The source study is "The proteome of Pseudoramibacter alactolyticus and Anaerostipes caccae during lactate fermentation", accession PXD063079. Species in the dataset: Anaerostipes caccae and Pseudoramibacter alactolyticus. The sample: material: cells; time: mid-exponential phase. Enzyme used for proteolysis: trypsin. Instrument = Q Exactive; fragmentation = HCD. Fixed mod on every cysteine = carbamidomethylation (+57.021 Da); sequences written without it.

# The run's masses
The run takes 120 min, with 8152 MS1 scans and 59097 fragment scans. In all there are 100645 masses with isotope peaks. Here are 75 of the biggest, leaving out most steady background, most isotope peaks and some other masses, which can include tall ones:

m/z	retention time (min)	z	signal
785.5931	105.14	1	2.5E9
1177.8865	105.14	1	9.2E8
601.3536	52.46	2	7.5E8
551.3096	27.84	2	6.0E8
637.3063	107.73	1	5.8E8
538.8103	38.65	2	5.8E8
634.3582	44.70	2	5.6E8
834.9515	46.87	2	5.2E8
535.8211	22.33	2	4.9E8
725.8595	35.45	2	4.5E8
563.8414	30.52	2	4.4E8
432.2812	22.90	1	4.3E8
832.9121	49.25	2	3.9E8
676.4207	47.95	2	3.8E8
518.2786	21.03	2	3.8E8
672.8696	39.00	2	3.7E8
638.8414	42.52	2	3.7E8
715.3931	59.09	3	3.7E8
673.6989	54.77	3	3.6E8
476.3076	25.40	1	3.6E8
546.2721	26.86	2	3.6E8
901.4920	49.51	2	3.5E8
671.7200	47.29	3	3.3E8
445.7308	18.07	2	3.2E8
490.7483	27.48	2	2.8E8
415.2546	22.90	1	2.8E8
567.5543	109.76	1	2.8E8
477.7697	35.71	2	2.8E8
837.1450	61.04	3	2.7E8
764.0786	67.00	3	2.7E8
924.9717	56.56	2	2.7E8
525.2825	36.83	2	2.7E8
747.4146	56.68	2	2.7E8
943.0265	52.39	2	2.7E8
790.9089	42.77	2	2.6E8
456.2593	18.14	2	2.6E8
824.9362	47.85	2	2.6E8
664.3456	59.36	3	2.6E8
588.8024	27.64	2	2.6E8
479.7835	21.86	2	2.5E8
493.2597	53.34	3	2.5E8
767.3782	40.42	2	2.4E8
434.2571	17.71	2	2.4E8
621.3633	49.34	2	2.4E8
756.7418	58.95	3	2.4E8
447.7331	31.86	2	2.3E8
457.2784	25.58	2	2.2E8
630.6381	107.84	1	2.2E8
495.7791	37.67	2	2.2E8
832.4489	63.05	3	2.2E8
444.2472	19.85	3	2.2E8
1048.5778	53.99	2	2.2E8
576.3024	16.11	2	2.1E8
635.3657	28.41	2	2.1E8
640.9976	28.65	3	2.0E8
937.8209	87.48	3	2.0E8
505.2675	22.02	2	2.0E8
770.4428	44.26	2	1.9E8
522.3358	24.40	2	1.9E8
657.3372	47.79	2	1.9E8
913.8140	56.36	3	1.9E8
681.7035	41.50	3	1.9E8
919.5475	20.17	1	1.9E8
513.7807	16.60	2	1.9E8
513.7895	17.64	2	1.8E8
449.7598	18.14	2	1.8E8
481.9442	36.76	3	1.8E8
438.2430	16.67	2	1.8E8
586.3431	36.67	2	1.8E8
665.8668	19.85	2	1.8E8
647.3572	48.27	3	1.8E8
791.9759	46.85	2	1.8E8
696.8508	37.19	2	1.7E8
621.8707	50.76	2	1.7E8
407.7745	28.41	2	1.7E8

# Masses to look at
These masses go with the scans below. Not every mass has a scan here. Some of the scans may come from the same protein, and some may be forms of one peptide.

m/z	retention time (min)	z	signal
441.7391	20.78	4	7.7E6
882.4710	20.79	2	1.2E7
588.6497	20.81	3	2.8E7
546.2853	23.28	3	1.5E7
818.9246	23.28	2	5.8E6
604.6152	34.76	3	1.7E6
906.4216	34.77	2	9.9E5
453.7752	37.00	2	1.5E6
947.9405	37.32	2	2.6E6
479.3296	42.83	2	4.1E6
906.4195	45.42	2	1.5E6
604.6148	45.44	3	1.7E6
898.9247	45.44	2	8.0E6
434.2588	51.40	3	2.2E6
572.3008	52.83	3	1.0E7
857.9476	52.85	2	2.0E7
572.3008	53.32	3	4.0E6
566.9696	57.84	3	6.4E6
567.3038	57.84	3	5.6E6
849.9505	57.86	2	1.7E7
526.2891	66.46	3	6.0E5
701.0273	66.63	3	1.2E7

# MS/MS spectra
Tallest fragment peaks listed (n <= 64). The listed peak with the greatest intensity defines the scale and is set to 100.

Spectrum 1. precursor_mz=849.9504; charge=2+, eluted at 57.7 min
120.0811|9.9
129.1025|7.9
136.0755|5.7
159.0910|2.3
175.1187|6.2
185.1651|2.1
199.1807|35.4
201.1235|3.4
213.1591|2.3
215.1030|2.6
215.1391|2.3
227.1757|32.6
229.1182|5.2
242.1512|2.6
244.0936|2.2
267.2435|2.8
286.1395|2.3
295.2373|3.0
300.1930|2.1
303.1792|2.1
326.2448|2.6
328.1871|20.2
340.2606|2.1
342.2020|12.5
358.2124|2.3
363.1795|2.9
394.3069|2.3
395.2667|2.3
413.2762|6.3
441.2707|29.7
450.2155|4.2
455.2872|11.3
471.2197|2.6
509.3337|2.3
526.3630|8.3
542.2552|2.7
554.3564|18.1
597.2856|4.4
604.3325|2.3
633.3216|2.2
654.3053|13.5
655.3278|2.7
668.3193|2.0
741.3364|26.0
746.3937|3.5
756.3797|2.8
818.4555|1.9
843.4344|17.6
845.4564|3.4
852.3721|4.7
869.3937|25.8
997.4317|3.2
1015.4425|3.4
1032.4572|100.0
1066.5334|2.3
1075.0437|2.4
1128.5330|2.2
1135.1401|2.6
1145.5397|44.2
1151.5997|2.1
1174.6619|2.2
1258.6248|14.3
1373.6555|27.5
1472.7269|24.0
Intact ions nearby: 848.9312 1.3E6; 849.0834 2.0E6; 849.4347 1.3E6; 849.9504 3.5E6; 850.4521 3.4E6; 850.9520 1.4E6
Ranked matches: {"LIVDLIYQSGFSGMR": 0.99}
Matched peaks:
1032.4572 → y9
1145.5397 → y10
199.1807 → a2
227.1757 → b2
441.2707 → b4
1373.6555 → y12
741.3364 → y7
869.3937 → y8
1472.7269 → y13
328.1871 → internal IVD
554.3564 → b5
1258.6248 → y11
654.3053 → y6
342.2020 → internal DLI
120.0811 → imm F
526.3630 → a5
413.2762 → a4
175.1187 → y1
136.0755 → imm Y
229.1182 → internal DL
852.3721 → y8-NH3
597.2856 → y5
450.2155 → y4
201.1235 → internal DL-CO
1015.4425 → y9-NH3
363.1795 → y3
215.1030 → internal VD
326.2448 → b3
213.1591 → internal IV
185.1651 → internal IV-CO

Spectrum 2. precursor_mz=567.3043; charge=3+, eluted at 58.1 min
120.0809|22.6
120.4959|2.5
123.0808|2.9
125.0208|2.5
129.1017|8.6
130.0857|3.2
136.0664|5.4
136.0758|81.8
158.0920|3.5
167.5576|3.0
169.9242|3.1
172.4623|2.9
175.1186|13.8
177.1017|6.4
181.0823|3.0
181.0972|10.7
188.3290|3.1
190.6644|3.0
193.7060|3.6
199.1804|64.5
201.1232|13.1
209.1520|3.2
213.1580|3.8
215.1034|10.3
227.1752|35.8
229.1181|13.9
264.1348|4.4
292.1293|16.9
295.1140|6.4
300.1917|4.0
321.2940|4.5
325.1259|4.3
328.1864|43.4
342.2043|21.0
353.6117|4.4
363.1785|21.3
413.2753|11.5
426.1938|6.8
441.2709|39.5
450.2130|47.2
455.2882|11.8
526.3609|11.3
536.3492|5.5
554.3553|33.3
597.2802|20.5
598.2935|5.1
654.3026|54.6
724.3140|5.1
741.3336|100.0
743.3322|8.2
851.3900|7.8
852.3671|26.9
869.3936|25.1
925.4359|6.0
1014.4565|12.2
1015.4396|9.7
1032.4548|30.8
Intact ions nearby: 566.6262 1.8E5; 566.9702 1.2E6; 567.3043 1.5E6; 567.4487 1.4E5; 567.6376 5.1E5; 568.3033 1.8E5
Ranked matches: {"LIVDLIYQSGFSGMR selected as M+1": 0.99}
Matched peaks:
741.3336 → y7
136.0758 → imm Y
199.1804 → a2
654.3026 → y6
450.2130 → y4
328.1864 → internal IVD
441.2709 → b4
227.1752 → b2
554.3553 → b5
1032.4548 → y9
852.3671 → y8-NH3
869.3936 → y8
120.0809 → imm F
363.1785 → y3
342.2043 → internal DLI
597.2802 → y5
292.1293 → internal YQ
229.1181 → internal DL
175.1186 → y1
201.1232 → internal DL-CO
413.2753 → a4
526.3609 → a5
215.1034 → internal VD
851.3900 → y8-H2O
426.1938 → y8-H2O(2+)
536.3492 → b5-H2O
724.3140 → y7-NH3
264.1348 → internal YQ-CO
213.1580 → internal IV
158.0920 → y1-NH3

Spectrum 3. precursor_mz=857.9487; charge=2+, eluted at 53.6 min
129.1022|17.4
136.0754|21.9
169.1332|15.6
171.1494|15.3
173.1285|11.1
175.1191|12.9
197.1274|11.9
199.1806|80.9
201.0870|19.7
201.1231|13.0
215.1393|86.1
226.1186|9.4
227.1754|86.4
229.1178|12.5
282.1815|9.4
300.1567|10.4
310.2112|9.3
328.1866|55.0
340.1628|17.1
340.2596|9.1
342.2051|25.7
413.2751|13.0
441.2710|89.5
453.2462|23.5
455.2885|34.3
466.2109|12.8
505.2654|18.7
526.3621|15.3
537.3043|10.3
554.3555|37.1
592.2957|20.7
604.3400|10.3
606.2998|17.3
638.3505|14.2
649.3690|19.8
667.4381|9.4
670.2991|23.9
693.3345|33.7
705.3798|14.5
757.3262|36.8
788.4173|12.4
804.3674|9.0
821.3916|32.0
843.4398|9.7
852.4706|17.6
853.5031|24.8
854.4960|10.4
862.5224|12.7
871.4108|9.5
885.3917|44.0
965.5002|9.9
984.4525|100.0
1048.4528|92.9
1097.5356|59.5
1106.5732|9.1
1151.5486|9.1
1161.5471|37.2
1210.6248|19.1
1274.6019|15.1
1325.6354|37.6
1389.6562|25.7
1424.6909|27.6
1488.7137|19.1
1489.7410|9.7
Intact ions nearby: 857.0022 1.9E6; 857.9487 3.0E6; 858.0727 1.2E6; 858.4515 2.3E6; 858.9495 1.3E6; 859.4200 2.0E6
Against scan 1, this peptide measures about 16.00 Da heavier. Shared peaks include scan 1's b2, b4, b5 and y1. Shifted by that mass: scan 1's y4 to 466.2109, y6 to 670.2991, y7 to 757.3262, y8 to 885.3917, y9 to 1048.4528.
Ranked matches: {"LIVDLIYQSGFSGM(+15.99)R": 0.99}
Matched peaks:
984.4525 → y9-CH4SO
1048.4528 → y9
441.2710 → b4
227.1754 → b2
199.1806 → a2
1097.5356 → y10-CH4SO
328.1866 → internal IVD
885.3917 → y8
1161.5471 → y10
554.3555 → b5
757.3262 → y7
693.3345 → y7-CH4SO
821.3916 → y8-CH4SO
342.2051 → internal DLI
1389.6562 → y12
670.2991 → y6
136.0754 → imm Y
1488.7137 → y13
1210.6248 → y11-CH4SO
505.2654 → internal DLIY
606.2998 → y6-CH4SO
526.3621 → a5
413.2751 → a4
175.1191 → y1
466.2109 → y4
667.4381 → b6

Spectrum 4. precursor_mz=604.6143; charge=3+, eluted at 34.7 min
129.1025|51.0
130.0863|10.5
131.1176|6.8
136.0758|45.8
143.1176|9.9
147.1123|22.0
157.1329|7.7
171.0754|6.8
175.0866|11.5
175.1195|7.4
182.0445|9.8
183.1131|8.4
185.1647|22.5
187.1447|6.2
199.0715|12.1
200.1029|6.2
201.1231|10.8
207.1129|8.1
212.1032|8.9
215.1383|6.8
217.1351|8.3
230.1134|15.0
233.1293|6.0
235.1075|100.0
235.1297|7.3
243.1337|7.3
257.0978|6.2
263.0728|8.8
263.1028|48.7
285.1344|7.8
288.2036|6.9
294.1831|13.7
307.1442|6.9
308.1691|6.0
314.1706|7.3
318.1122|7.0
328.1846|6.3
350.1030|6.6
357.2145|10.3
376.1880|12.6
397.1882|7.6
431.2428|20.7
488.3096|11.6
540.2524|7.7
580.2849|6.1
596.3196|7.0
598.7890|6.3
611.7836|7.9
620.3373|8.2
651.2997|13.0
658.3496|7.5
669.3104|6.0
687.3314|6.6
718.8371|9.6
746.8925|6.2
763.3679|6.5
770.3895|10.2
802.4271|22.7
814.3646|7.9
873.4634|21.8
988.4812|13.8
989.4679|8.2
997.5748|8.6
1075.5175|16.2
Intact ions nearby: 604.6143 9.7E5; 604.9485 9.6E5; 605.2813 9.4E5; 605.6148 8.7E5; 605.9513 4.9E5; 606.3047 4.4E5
Ranked matches: {"DFLVDM(+15.99)SDAGSQVHFK": 0.99}
Matched peaks:
235.1075 → a2
129.1025 → y1-H2O
263.1028 → b2
802.4271 → y7
147.1123 → y1
873.4634 → y8
431.2428 → y3
1075.5175 → y10
988.4812 → y9
294.1831 → y2
376.1880 → b3
130.0863 → y1-NH3
718.8371 → y13(2+)
611.7836 → y11(2+)
350.1030 → internal DM(+15.99)S

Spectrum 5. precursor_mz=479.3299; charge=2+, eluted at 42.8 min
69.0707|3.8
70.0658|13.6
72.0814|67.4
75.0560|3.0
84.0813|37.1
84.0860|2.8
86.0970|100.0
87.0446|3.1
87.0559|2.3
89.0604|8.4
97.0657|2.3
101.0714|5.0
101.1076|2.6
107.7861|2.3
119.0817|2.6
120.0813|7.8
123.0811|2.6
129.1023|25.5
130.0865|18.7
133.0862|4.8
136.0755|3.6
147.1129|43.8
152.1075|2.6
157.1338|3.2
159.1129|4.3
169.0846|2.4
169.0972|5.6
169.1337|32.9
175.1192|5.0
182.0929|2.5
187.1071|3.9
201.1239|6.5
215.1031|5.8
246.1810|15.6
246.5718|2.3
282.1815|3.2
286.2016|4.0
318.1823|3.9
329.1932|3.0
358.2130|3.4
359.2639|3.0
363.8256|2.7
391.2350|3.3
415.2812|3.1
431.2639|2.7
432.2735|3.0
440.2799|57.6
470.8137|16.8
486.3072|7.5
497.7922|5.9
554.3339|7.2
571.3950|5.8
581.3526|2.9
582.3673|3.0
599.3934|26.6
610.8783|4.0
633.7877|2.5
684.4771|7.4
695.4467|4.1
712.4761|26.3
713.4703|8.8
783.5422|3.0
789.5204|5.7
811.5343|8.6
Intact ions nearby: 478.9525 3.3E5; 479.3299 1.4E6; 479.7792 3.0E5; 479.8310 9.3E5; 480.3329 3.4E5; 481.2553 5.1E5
Ranked matches: {"IKMILIVK": 0.90}
Matched peaks:
86.0970 → imm L/I
72.0814 → imm V
147.1129 → y1
84.0813 → imm K-NH3
599.3934 → b5
712.4761 → b6
129.1023 → y1-H2O
130.0865 → y1-NH3
470.8137 → parent-NH3(2+)
246.1810 → y2
811.5343 → b7
486.3072 → b4
684.4771 → a6
571.3950 → a5
695.4467 → b6-NH3
358.2130 → internal MIL
359.2639 → y3
582.3673 → b5-NH3
101.1076 → imm K

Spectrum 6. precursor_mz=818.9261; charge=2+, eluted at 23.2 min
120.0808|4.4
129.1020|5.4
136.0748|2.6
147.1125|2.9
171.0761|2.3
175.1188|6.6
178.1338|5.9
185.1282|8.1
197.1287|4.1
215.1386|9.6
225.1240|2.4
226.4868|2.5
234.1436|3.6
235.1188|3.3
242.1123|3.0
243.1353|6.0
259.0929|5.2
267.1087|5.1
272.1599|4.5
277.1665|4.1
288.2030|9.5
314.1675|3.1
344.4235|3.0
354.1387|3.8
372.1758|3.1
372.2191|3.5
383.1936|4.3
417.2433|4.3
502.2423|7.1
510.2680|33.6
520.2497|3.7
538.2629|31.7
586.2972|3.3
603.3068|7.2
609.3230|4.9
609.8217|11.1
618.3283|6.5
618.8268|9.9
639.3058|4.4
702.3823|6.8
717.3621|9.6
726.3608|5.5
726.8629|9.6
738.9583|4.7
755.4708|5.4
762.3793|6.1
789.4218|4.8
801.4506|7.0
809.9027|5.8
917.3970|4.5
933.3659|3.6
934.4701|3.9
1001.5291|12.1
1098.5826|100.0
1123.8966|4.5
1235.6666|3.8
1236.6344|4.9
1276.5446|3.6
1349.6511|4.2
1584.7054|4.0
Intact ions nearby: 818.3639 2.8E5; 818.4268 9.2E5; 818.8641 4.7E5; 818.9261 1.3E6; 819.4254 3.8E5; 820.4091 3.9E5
Ranked matches: {"LASEHPAEVVGEEIR selected as M+1": 0.99}
Matched peaks:
1098.5826 → y10
510.2680 → a5
538.2629 → b5
1001.5291 → y9
609.8217 → y11-H2O(2+) isotope
618.8268 → y11(2+) isotope
215.1386 → internal EI-CO
717.3621 → y13-H2O(2+)
726.8629 → y13(2+) isotope
288.2030 → y2
185.1282 → b2
603.3068 → y5
801.4506 → y7
702.3823 → y6
175.1188 → y1
618.3283 → y11(2+)
243.1353 → internal EI
809.9027 → parent-NH3(2+)
726.3608 → y13(2+)
259.0929 → internal EE
267.1087 → internal EH
609.3230 → y11-H2O(2+)
272.1599 → b3
417.2433 → y3
383.1936 → b4-H2O
934.4701 → b9
354.1387 → internal SEH
520.2497 → b5-H2O
235.1188 → internal HP
372.1758 → internal EEI
225.1240 → internal EI-H2O

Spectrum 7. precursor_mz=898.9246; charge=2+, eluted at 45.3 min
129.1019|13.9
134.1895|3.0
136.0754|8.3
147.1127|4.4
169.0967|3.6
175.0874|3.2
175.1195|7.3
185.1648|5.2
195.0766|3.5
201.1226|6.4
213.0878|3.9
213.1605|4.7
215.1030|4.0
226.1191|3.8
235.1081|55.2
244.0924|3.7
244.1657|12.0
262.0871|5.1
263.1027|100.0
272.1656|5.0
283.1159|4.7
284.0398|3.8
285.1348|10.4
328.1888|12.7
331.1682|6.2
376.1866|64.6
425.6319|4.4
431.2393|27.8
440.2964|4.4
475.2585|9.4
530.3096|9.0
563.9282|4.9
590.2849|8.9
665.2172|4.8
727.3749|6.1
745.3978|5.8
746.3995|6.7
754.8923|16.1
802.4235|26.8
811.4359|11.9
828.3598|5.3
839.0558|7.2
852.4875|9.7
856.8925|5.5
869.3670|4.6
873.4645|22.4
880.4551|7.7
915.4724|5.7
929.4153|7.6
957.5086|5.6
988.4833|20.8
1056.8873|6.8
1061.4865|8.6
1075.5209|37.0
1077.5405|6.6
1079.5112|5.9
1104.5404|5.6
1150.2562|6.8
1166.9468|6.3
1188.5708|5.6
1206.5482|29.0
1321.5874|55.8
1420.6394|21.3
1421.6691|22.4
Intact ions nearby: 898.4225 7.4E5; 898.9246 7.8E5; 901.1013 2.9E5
Ranked matches: {"DFLVDMSDAGSQVHFK selected as M+1": 0.99}
Matched peaks:
263.1027 → b2
376.1866 → b3
1321.5874 → y12
235.1081 → a2
1075.5209 → y10
1206.5482 → y11
431.2393 → y3
802.4235 → y7
873.4645 → y8
1420.6394 → y13
988.4833 → y9
129.1019 → y1-H2O
328.1888 → internal LVD
285.1348 → internal HF
475.2585 → b4
530.3096 → y4
590.2849 → b5
746.3995 → y6 isotope
745.3978 → y6
185.1648 → internal LV-CO
213.1605 → internal LV
147.1127 → y1
215.1030 → internal VD
244.0924 → internal DAG

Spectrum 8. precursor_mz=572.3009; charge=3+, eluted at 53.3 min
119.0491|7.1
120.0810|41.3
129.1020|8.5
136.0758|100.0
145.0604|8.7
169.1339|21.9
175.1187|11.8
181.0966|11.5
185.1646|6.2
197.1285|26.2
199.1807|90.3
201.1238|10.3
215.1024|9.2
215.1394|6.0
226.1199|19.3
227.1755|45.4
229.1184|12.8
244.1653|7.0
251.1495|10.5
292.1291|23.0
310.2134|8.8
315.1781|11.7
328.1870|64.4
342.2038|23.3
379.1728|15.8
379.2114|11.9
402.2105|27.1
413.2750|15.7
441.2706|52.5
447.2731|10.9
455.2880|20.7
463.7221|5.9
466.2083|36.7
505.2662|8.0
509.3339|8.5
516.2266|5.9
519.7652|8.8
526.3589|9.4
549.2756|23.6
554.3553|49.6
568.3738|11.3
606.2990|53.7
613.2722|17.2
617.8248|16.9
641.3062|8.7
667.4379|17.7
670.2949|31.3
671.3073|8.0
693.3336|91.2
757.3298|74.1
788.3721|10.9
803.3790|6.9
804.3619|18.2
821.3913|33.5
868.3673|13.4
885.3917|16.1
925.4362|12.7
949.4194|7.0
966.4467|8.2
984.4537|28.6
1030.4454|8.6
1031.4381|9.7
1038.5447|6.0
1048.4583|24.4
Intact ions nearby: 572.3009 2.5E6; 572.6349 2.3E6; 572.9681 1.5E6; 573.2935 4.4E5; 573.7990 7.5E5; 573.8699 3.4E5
The same neutral mass as scan 3, in a different charge state and at about the same time. Shared peaks include that scan's b5, b6, y1, y4, y6, y7, y8 and y9.
Ranked matches: {"LIVDLIYQSGFSGM(+15.99)R": 0.99}
Matched peaks:
136.0758 → imm Y
693.3336 → y7-CH4SO
199.1807 → a2
757.3298 → y7
328.1870 → internal IVD
606.2990 → y6-CH4SO
441.2706 → b4
554.3553 → b5
227.1755 → b2
120.0810 → imm F
466.2083 → y4
821.3913 → y8-CH4SO
670.2949 → y6
984.4537 → y9-CH4SO
402.2105 → y4-CH4SO
1048.4583 → y9
549.2756 → y5-CH4SO
342.2038 → internal DLI
292.1291 → internal YQ
667.4379 → b6
613.2722 → y5
885.3917 → y8
379.1728 → y3
413.2750 → a4
868.3673 → y8-NH3
229.1184 → internal DL
175.1187 → y1
315.1781 → y3-CH4SO
201.1238 → internal DL-CO
526.3589 → a5
215.1024 → internal VD
145.0604 → internal SG
1030.4454 → y9-H2O
505.2662 → internal DLIY

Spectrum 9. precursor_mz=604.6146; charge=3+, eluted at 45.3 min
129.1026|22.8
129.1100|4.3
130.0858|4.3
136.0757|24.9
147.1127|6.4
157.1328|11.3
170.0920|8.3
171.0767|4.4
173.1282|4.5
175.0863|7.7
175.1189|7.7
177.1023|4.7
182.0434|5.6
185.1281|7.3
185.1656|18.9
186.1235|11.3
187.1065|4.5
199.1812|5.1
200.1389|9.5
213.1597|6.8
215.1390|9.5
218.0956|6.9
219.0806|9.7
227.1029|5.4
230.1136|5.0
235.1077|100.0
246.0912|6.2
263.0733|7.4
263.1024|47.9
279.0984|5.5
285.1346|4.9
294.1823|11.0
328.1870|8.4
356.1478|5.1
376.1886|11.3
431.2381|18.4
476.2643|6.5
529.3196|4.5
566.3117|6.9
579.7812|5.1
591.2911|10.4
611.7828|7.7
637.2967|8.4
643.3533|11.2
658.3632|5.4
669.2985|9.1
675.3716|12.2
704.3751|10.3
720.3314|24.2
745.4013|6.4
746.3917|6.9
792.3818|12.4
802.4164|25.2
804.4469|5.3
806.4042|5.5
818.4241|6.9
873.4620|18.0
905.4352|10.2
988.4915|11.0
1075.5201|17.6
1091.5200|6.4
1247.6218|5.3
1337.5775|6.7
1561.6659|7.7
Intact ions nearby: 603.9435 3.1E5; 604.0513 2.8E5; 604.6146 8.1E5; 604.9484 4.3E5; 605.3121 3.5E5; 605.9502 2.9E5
Same precursor as scan 4, but 11 min later. Shared peaks include scan 4's y1, y2, y3, y7, y8, y9, y10 and y11(2+).
Ranked matches: {"DFLVDM(+15.99)SDAGSQVHFK": 0.99}
Matched peaks:
235.1077 → a2
263.1024 → b2
802.4164 → y7
129.1026 → y1-H2O
185.1656 → internal LV-CO
431.2381 → y3
873.4620 → y8
1075.5201 → y10
376.1886 → b3
988.4915 → y9
294.1823 → y2
669.2985 → y12(2+)
637.2967 → y12-CH4SO(2+)
328.1870 → internal LVD
611.7828 → y11(2+)
213.1597 → internal LV
1337.5775 → y12
745.4013 → y6
147.1127 → y1
658.3632 → y5
579.7812 → y11-CH4SO(2+)
285.1346 → internal HF
130.0858 → y1-NH3

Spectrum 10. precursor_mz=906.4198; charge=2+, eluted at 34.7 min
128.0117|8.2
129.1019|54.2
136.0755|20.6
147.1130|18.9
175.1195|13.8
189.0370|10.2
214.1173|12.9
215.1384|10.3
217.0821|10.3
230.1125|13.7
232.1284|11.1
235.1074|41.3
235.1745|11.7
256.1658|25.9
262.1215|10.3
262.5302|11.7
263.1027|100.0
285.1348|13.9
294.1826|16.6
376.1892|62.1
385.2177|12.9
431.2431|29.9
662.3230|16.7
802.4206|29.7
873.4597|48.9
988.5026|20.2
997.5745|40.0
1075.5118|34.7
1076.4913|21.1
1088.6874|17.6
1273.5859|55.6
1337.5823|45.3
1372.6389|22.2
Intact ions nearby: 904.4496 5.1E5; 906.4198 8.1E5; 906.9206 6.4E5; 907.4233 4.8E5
The same neutral mass as scan 9, at another charge, but 11 min earlier. Recurring here: scan 9's b3, y1, y2, y3, y7, y8, y10 and y12.
Ranked matches: {"DFLVDM(+15.99)SDAGSQVHFK": 0.99}
Matched peaks:
263.1027 → b2
376.1892 → b3
1273.5859 → y12-CH4SO
129.1019 → y1-H2O
873.4597 → y8
1337.5823 → y12
235.1074 → a2
1075.5118 → y10
431.2431 → y3
802.4206 → y7
147.1130 → y1
294.1826 → y2
285.1348 → internal HF

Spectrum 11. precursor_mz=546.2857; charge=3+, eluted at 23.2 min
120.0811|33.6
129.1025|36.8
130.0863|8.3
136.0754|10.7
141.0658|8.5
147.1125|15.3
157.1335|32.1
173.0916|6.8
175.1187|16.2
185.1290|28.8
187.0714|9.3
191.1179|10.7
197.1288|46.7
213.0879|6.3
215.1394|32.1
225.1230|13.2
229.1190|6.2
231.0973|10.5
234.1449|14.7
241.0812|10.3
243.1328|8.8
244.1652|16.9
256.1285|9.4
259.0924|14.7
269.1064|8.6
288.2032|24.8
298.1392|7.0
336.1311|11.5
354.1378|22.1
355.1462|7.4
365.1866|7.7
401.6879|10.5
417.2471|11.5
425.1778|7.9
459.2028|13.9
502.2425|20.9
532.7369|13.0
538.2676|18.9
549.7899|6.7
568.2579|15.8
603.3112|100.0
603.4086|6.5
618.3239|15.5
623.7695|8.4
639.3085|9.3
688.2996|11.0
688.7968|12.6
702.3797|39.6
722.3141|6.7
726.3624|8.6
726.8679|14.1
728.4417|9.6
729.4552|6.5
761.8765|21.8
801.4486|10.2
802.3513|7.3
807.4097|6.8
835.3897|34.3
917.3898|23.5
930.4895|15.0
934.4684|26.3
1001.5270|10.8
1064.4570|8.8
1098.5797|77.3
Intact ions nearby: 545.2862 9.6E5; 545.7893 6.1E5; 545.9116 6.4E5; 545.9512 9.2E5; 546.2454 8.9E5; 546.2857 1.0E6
Ranked matches: {"LASEHPAEVVGEEIR selected as M+1": 0.99}
Matched peaks:
603.3112 → y5
1098.5797 → y10
702.3797 → y6
835.3897 → b8
215.1394 → internal EI-CO
157.1335 → a2
185.1290 → b2
934.4684 → b9
288.2032 → y2
761.8765 → y14(2+)
538.2676 → b5
244.1652 → a3
175.1187 → y1
618.3239 → y11(2+)
930.4895 → y8
259.0924 → internal EE
726.8679 → y13(2+) isotope
225.1230 → internal EI-H2O
417.2471 → y3
1001.5270 → y9
231.0973 → internal EE-CO
241.0812 → internal EE-H2O
801.4486 → y7
187.0714 → internal GE
243.1328 → internal EI
726.3624 → y13(2+)
425.1778 → internal ASEH
298.1392 → internal PAE
549.7899 → y10(2+)
229.1190 → internal EV

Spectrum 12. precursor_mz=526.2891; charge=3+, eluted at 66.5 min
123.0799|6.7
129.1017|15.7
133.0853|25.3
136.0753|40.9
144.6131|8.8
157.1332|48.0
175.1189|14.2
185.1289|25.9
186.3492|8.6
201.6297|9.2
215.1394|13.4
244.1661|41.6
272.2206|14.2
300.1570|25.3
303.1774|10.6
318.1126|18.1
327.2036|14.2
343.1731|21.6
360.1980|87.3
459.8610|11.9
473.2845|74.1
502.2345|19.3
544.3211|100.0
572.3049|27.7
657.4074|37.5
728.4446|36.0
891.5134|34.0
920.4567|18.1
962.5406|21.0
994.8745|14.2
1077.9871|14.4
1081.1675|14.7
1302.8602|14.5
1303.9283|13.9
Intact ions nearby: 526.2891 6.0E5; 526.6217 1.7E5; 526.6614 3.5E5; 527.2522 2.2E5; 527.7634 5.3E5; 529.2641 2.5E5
Ranked matches: {"ALDMALAYALAIGGAR": 0.99}
Matched peaks:
544.3211 → y6
360.1980 → y4
473.2845 → y5
157.1332 → a2
136.0753 → imm Y
657.4074 → y7
728.4446 → y8
891.5134 → y9
185.1289 → b2
300.1570 → b3
343.1731 → y4-NH3
962.5406 → y10
502.2345 → b5
920.4567 → b9
318.1126 → internal DMA
175.1189 → y1
303.1774 → y3

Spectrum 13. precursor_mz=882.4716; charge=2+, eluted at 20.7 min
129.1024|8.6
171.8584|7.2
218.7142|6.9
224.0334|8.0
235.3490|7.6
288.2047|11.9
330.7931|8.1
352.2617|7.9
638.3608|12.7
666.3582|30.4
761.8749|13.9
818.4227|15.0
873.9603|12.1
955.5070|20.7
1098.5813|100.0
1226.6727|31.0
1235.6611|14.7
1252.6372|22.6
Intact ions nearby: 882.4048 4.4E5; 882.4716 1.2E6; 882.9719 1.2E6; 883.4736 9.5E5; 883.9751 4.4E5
Ranked matches: {"KLASEHPAEVVGEEIR": 0.90}
Matched peaks:
1098.5813 → y10
666.3582 → b6
818.4227 → y15(2+)
761.8749 → y14(2+)
638.3608 → a6
873.9603 → parent-NH3(2+)
288.2047 → y2

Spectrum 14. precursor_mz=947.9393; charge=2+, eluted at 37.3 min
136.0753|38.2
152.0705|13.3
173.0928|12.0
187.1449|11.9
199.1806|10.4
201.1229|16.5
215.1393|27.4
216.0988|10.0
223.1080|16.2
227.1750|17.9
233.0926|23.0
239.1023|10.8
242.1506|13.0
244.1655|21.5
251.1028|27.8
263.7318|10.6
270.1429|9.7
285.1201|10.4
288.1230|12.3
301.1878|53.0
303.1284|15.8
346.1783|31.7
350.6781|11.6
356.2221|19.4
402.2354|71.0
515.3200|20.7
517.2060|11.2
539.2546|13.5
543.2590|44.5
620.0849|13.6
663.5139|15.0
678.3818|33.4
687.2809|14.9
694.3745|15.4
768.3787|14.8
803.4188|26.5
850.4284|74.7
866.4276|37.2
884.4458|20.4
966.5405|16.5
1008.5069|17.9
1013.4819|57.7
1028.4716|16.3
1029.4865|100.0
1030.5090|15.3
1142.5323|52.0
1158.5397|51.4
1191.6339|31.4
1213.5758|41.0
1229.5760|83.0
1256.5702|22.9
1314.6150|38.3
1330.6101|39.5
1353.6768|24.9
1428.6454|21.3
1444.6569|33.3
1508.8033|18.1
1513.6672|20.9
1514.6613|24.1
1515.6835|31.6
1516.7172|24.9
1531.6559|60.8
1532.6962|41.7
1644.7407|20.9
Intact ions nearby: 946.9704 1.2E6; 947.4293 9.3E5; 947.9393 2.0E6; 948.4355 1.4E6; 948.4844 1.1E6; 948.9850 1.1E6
Ranked matches: unknown

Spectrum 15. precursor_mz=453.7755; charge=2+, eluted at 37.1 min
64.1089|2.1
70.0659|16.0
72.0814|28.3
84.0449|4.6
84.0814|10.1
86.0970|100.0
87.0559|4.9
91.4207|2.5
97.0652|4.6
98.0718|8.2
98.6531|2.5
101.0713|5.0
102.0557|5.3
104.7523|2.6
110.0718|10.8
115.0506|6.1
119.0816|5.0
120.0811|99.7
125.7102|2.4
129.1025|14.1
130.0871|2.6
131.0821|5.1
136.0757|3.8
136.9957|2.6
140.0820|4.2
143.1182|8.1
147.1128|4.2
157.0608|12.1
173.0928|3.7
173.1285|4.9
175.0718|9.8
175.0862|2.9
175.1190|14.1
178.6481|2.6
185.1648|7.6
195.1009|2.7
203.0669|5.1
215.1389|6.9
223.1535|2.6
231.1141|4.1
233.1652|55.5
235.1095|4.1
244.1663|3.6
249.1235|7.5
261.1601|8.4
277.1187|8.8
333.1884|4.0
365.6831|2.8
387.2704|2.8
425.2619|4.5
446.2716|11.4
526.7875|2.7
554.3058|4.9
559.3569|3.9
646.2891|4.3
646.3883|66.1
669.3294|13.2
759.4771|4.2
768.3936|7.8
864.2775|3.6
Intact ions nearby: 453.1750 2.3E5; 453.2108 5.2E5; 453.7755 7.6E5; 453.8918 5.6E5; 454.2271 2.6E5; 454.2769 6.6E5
Ranked matches: {"FISLLTGR": 0.99}
Matched peaks:
86.0970 → imm L/I
120.0811 → imm F
646.3883 → y6
233.1652 → a2
175.1190 → y1
446.2716 → y4
261.1601 → b2
215.1389 → internal LT
759.4771 → y7
333.1884 → y3
559.3569 → y5

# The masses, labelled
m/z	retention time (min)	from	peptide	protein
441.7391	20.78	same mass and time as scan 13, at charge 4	KLASEHPAEVVGEEIR	ilvC
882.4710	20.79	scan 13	KLASEHPAEVVGEEIR	ilvC
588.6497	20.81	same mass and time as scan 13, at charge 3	KLASEHPAEVVGEEIR	ilvC
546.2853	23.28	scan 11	LASEHPAEVVGEEIR selected as M+1	ilvC
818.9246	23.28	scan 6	LASEHPAEVVGEEIR selected as M+1	ilvC
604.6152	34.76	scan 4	DFLVDM(+15.99)SDAGSQVHFK	ilvC
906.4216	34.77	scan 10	DFLVDM(+15.99)SDAGSQVHFK	ilvC
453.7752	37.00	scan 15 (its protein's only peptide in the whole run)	FISLLTGR	Uncharacterized protein (B0MIJ2) (rests on one peptide)
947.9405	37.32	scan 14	unassigned	-
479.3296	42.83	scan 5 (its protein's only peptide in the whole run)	IKMILIVK	Uncharacterized protein (B0MHF1) (rests on one peptide)
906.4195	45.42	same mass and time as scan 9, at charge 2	DFLVDM(+15.99)SDAGSQVHFK	ilvC
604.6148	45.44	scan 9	DFLVDM(+15.99)SDAGSQVHFK	ilvC
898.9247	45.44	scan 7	DFLVDMSDAGSQVHFK selected as M+1	ilvC
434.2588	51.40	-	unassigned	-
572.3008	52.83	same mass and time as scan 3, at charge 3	LIVDLIYQSGFSGM(+15.99)R	ilvC
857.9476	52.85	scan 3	LIVDLIYQSGFSGM(+15.99)R	ilvC
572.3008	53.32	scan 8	LIVDLIYQSGFSGM(+15.99)R	ilvC
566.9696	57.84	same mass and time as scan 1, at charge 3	LIVDLIYQSGFSGMR	ilvC
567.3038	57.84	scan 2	LIVDLIYQSGFSGMR selected as M+1	ilvC
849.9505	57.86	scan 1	LIVDLIYQSGFSGMR	ilvC
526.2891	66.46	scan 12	ALDMALAYALAIGGAR	ilvC
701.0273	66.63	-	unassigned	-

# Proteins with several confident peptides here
- Scans 1, 2, 3, 4, 6, 7, 8, 9, 10, 11, 12 and 13: 5 peptides of Ketol-acid reductoisomerase (NADP(+)) (ilvC, B0MCX7, Anaerostipes caccae). These scans cover residues 166-181, 239-253, 295-310 and 314-329 of its 343 residues.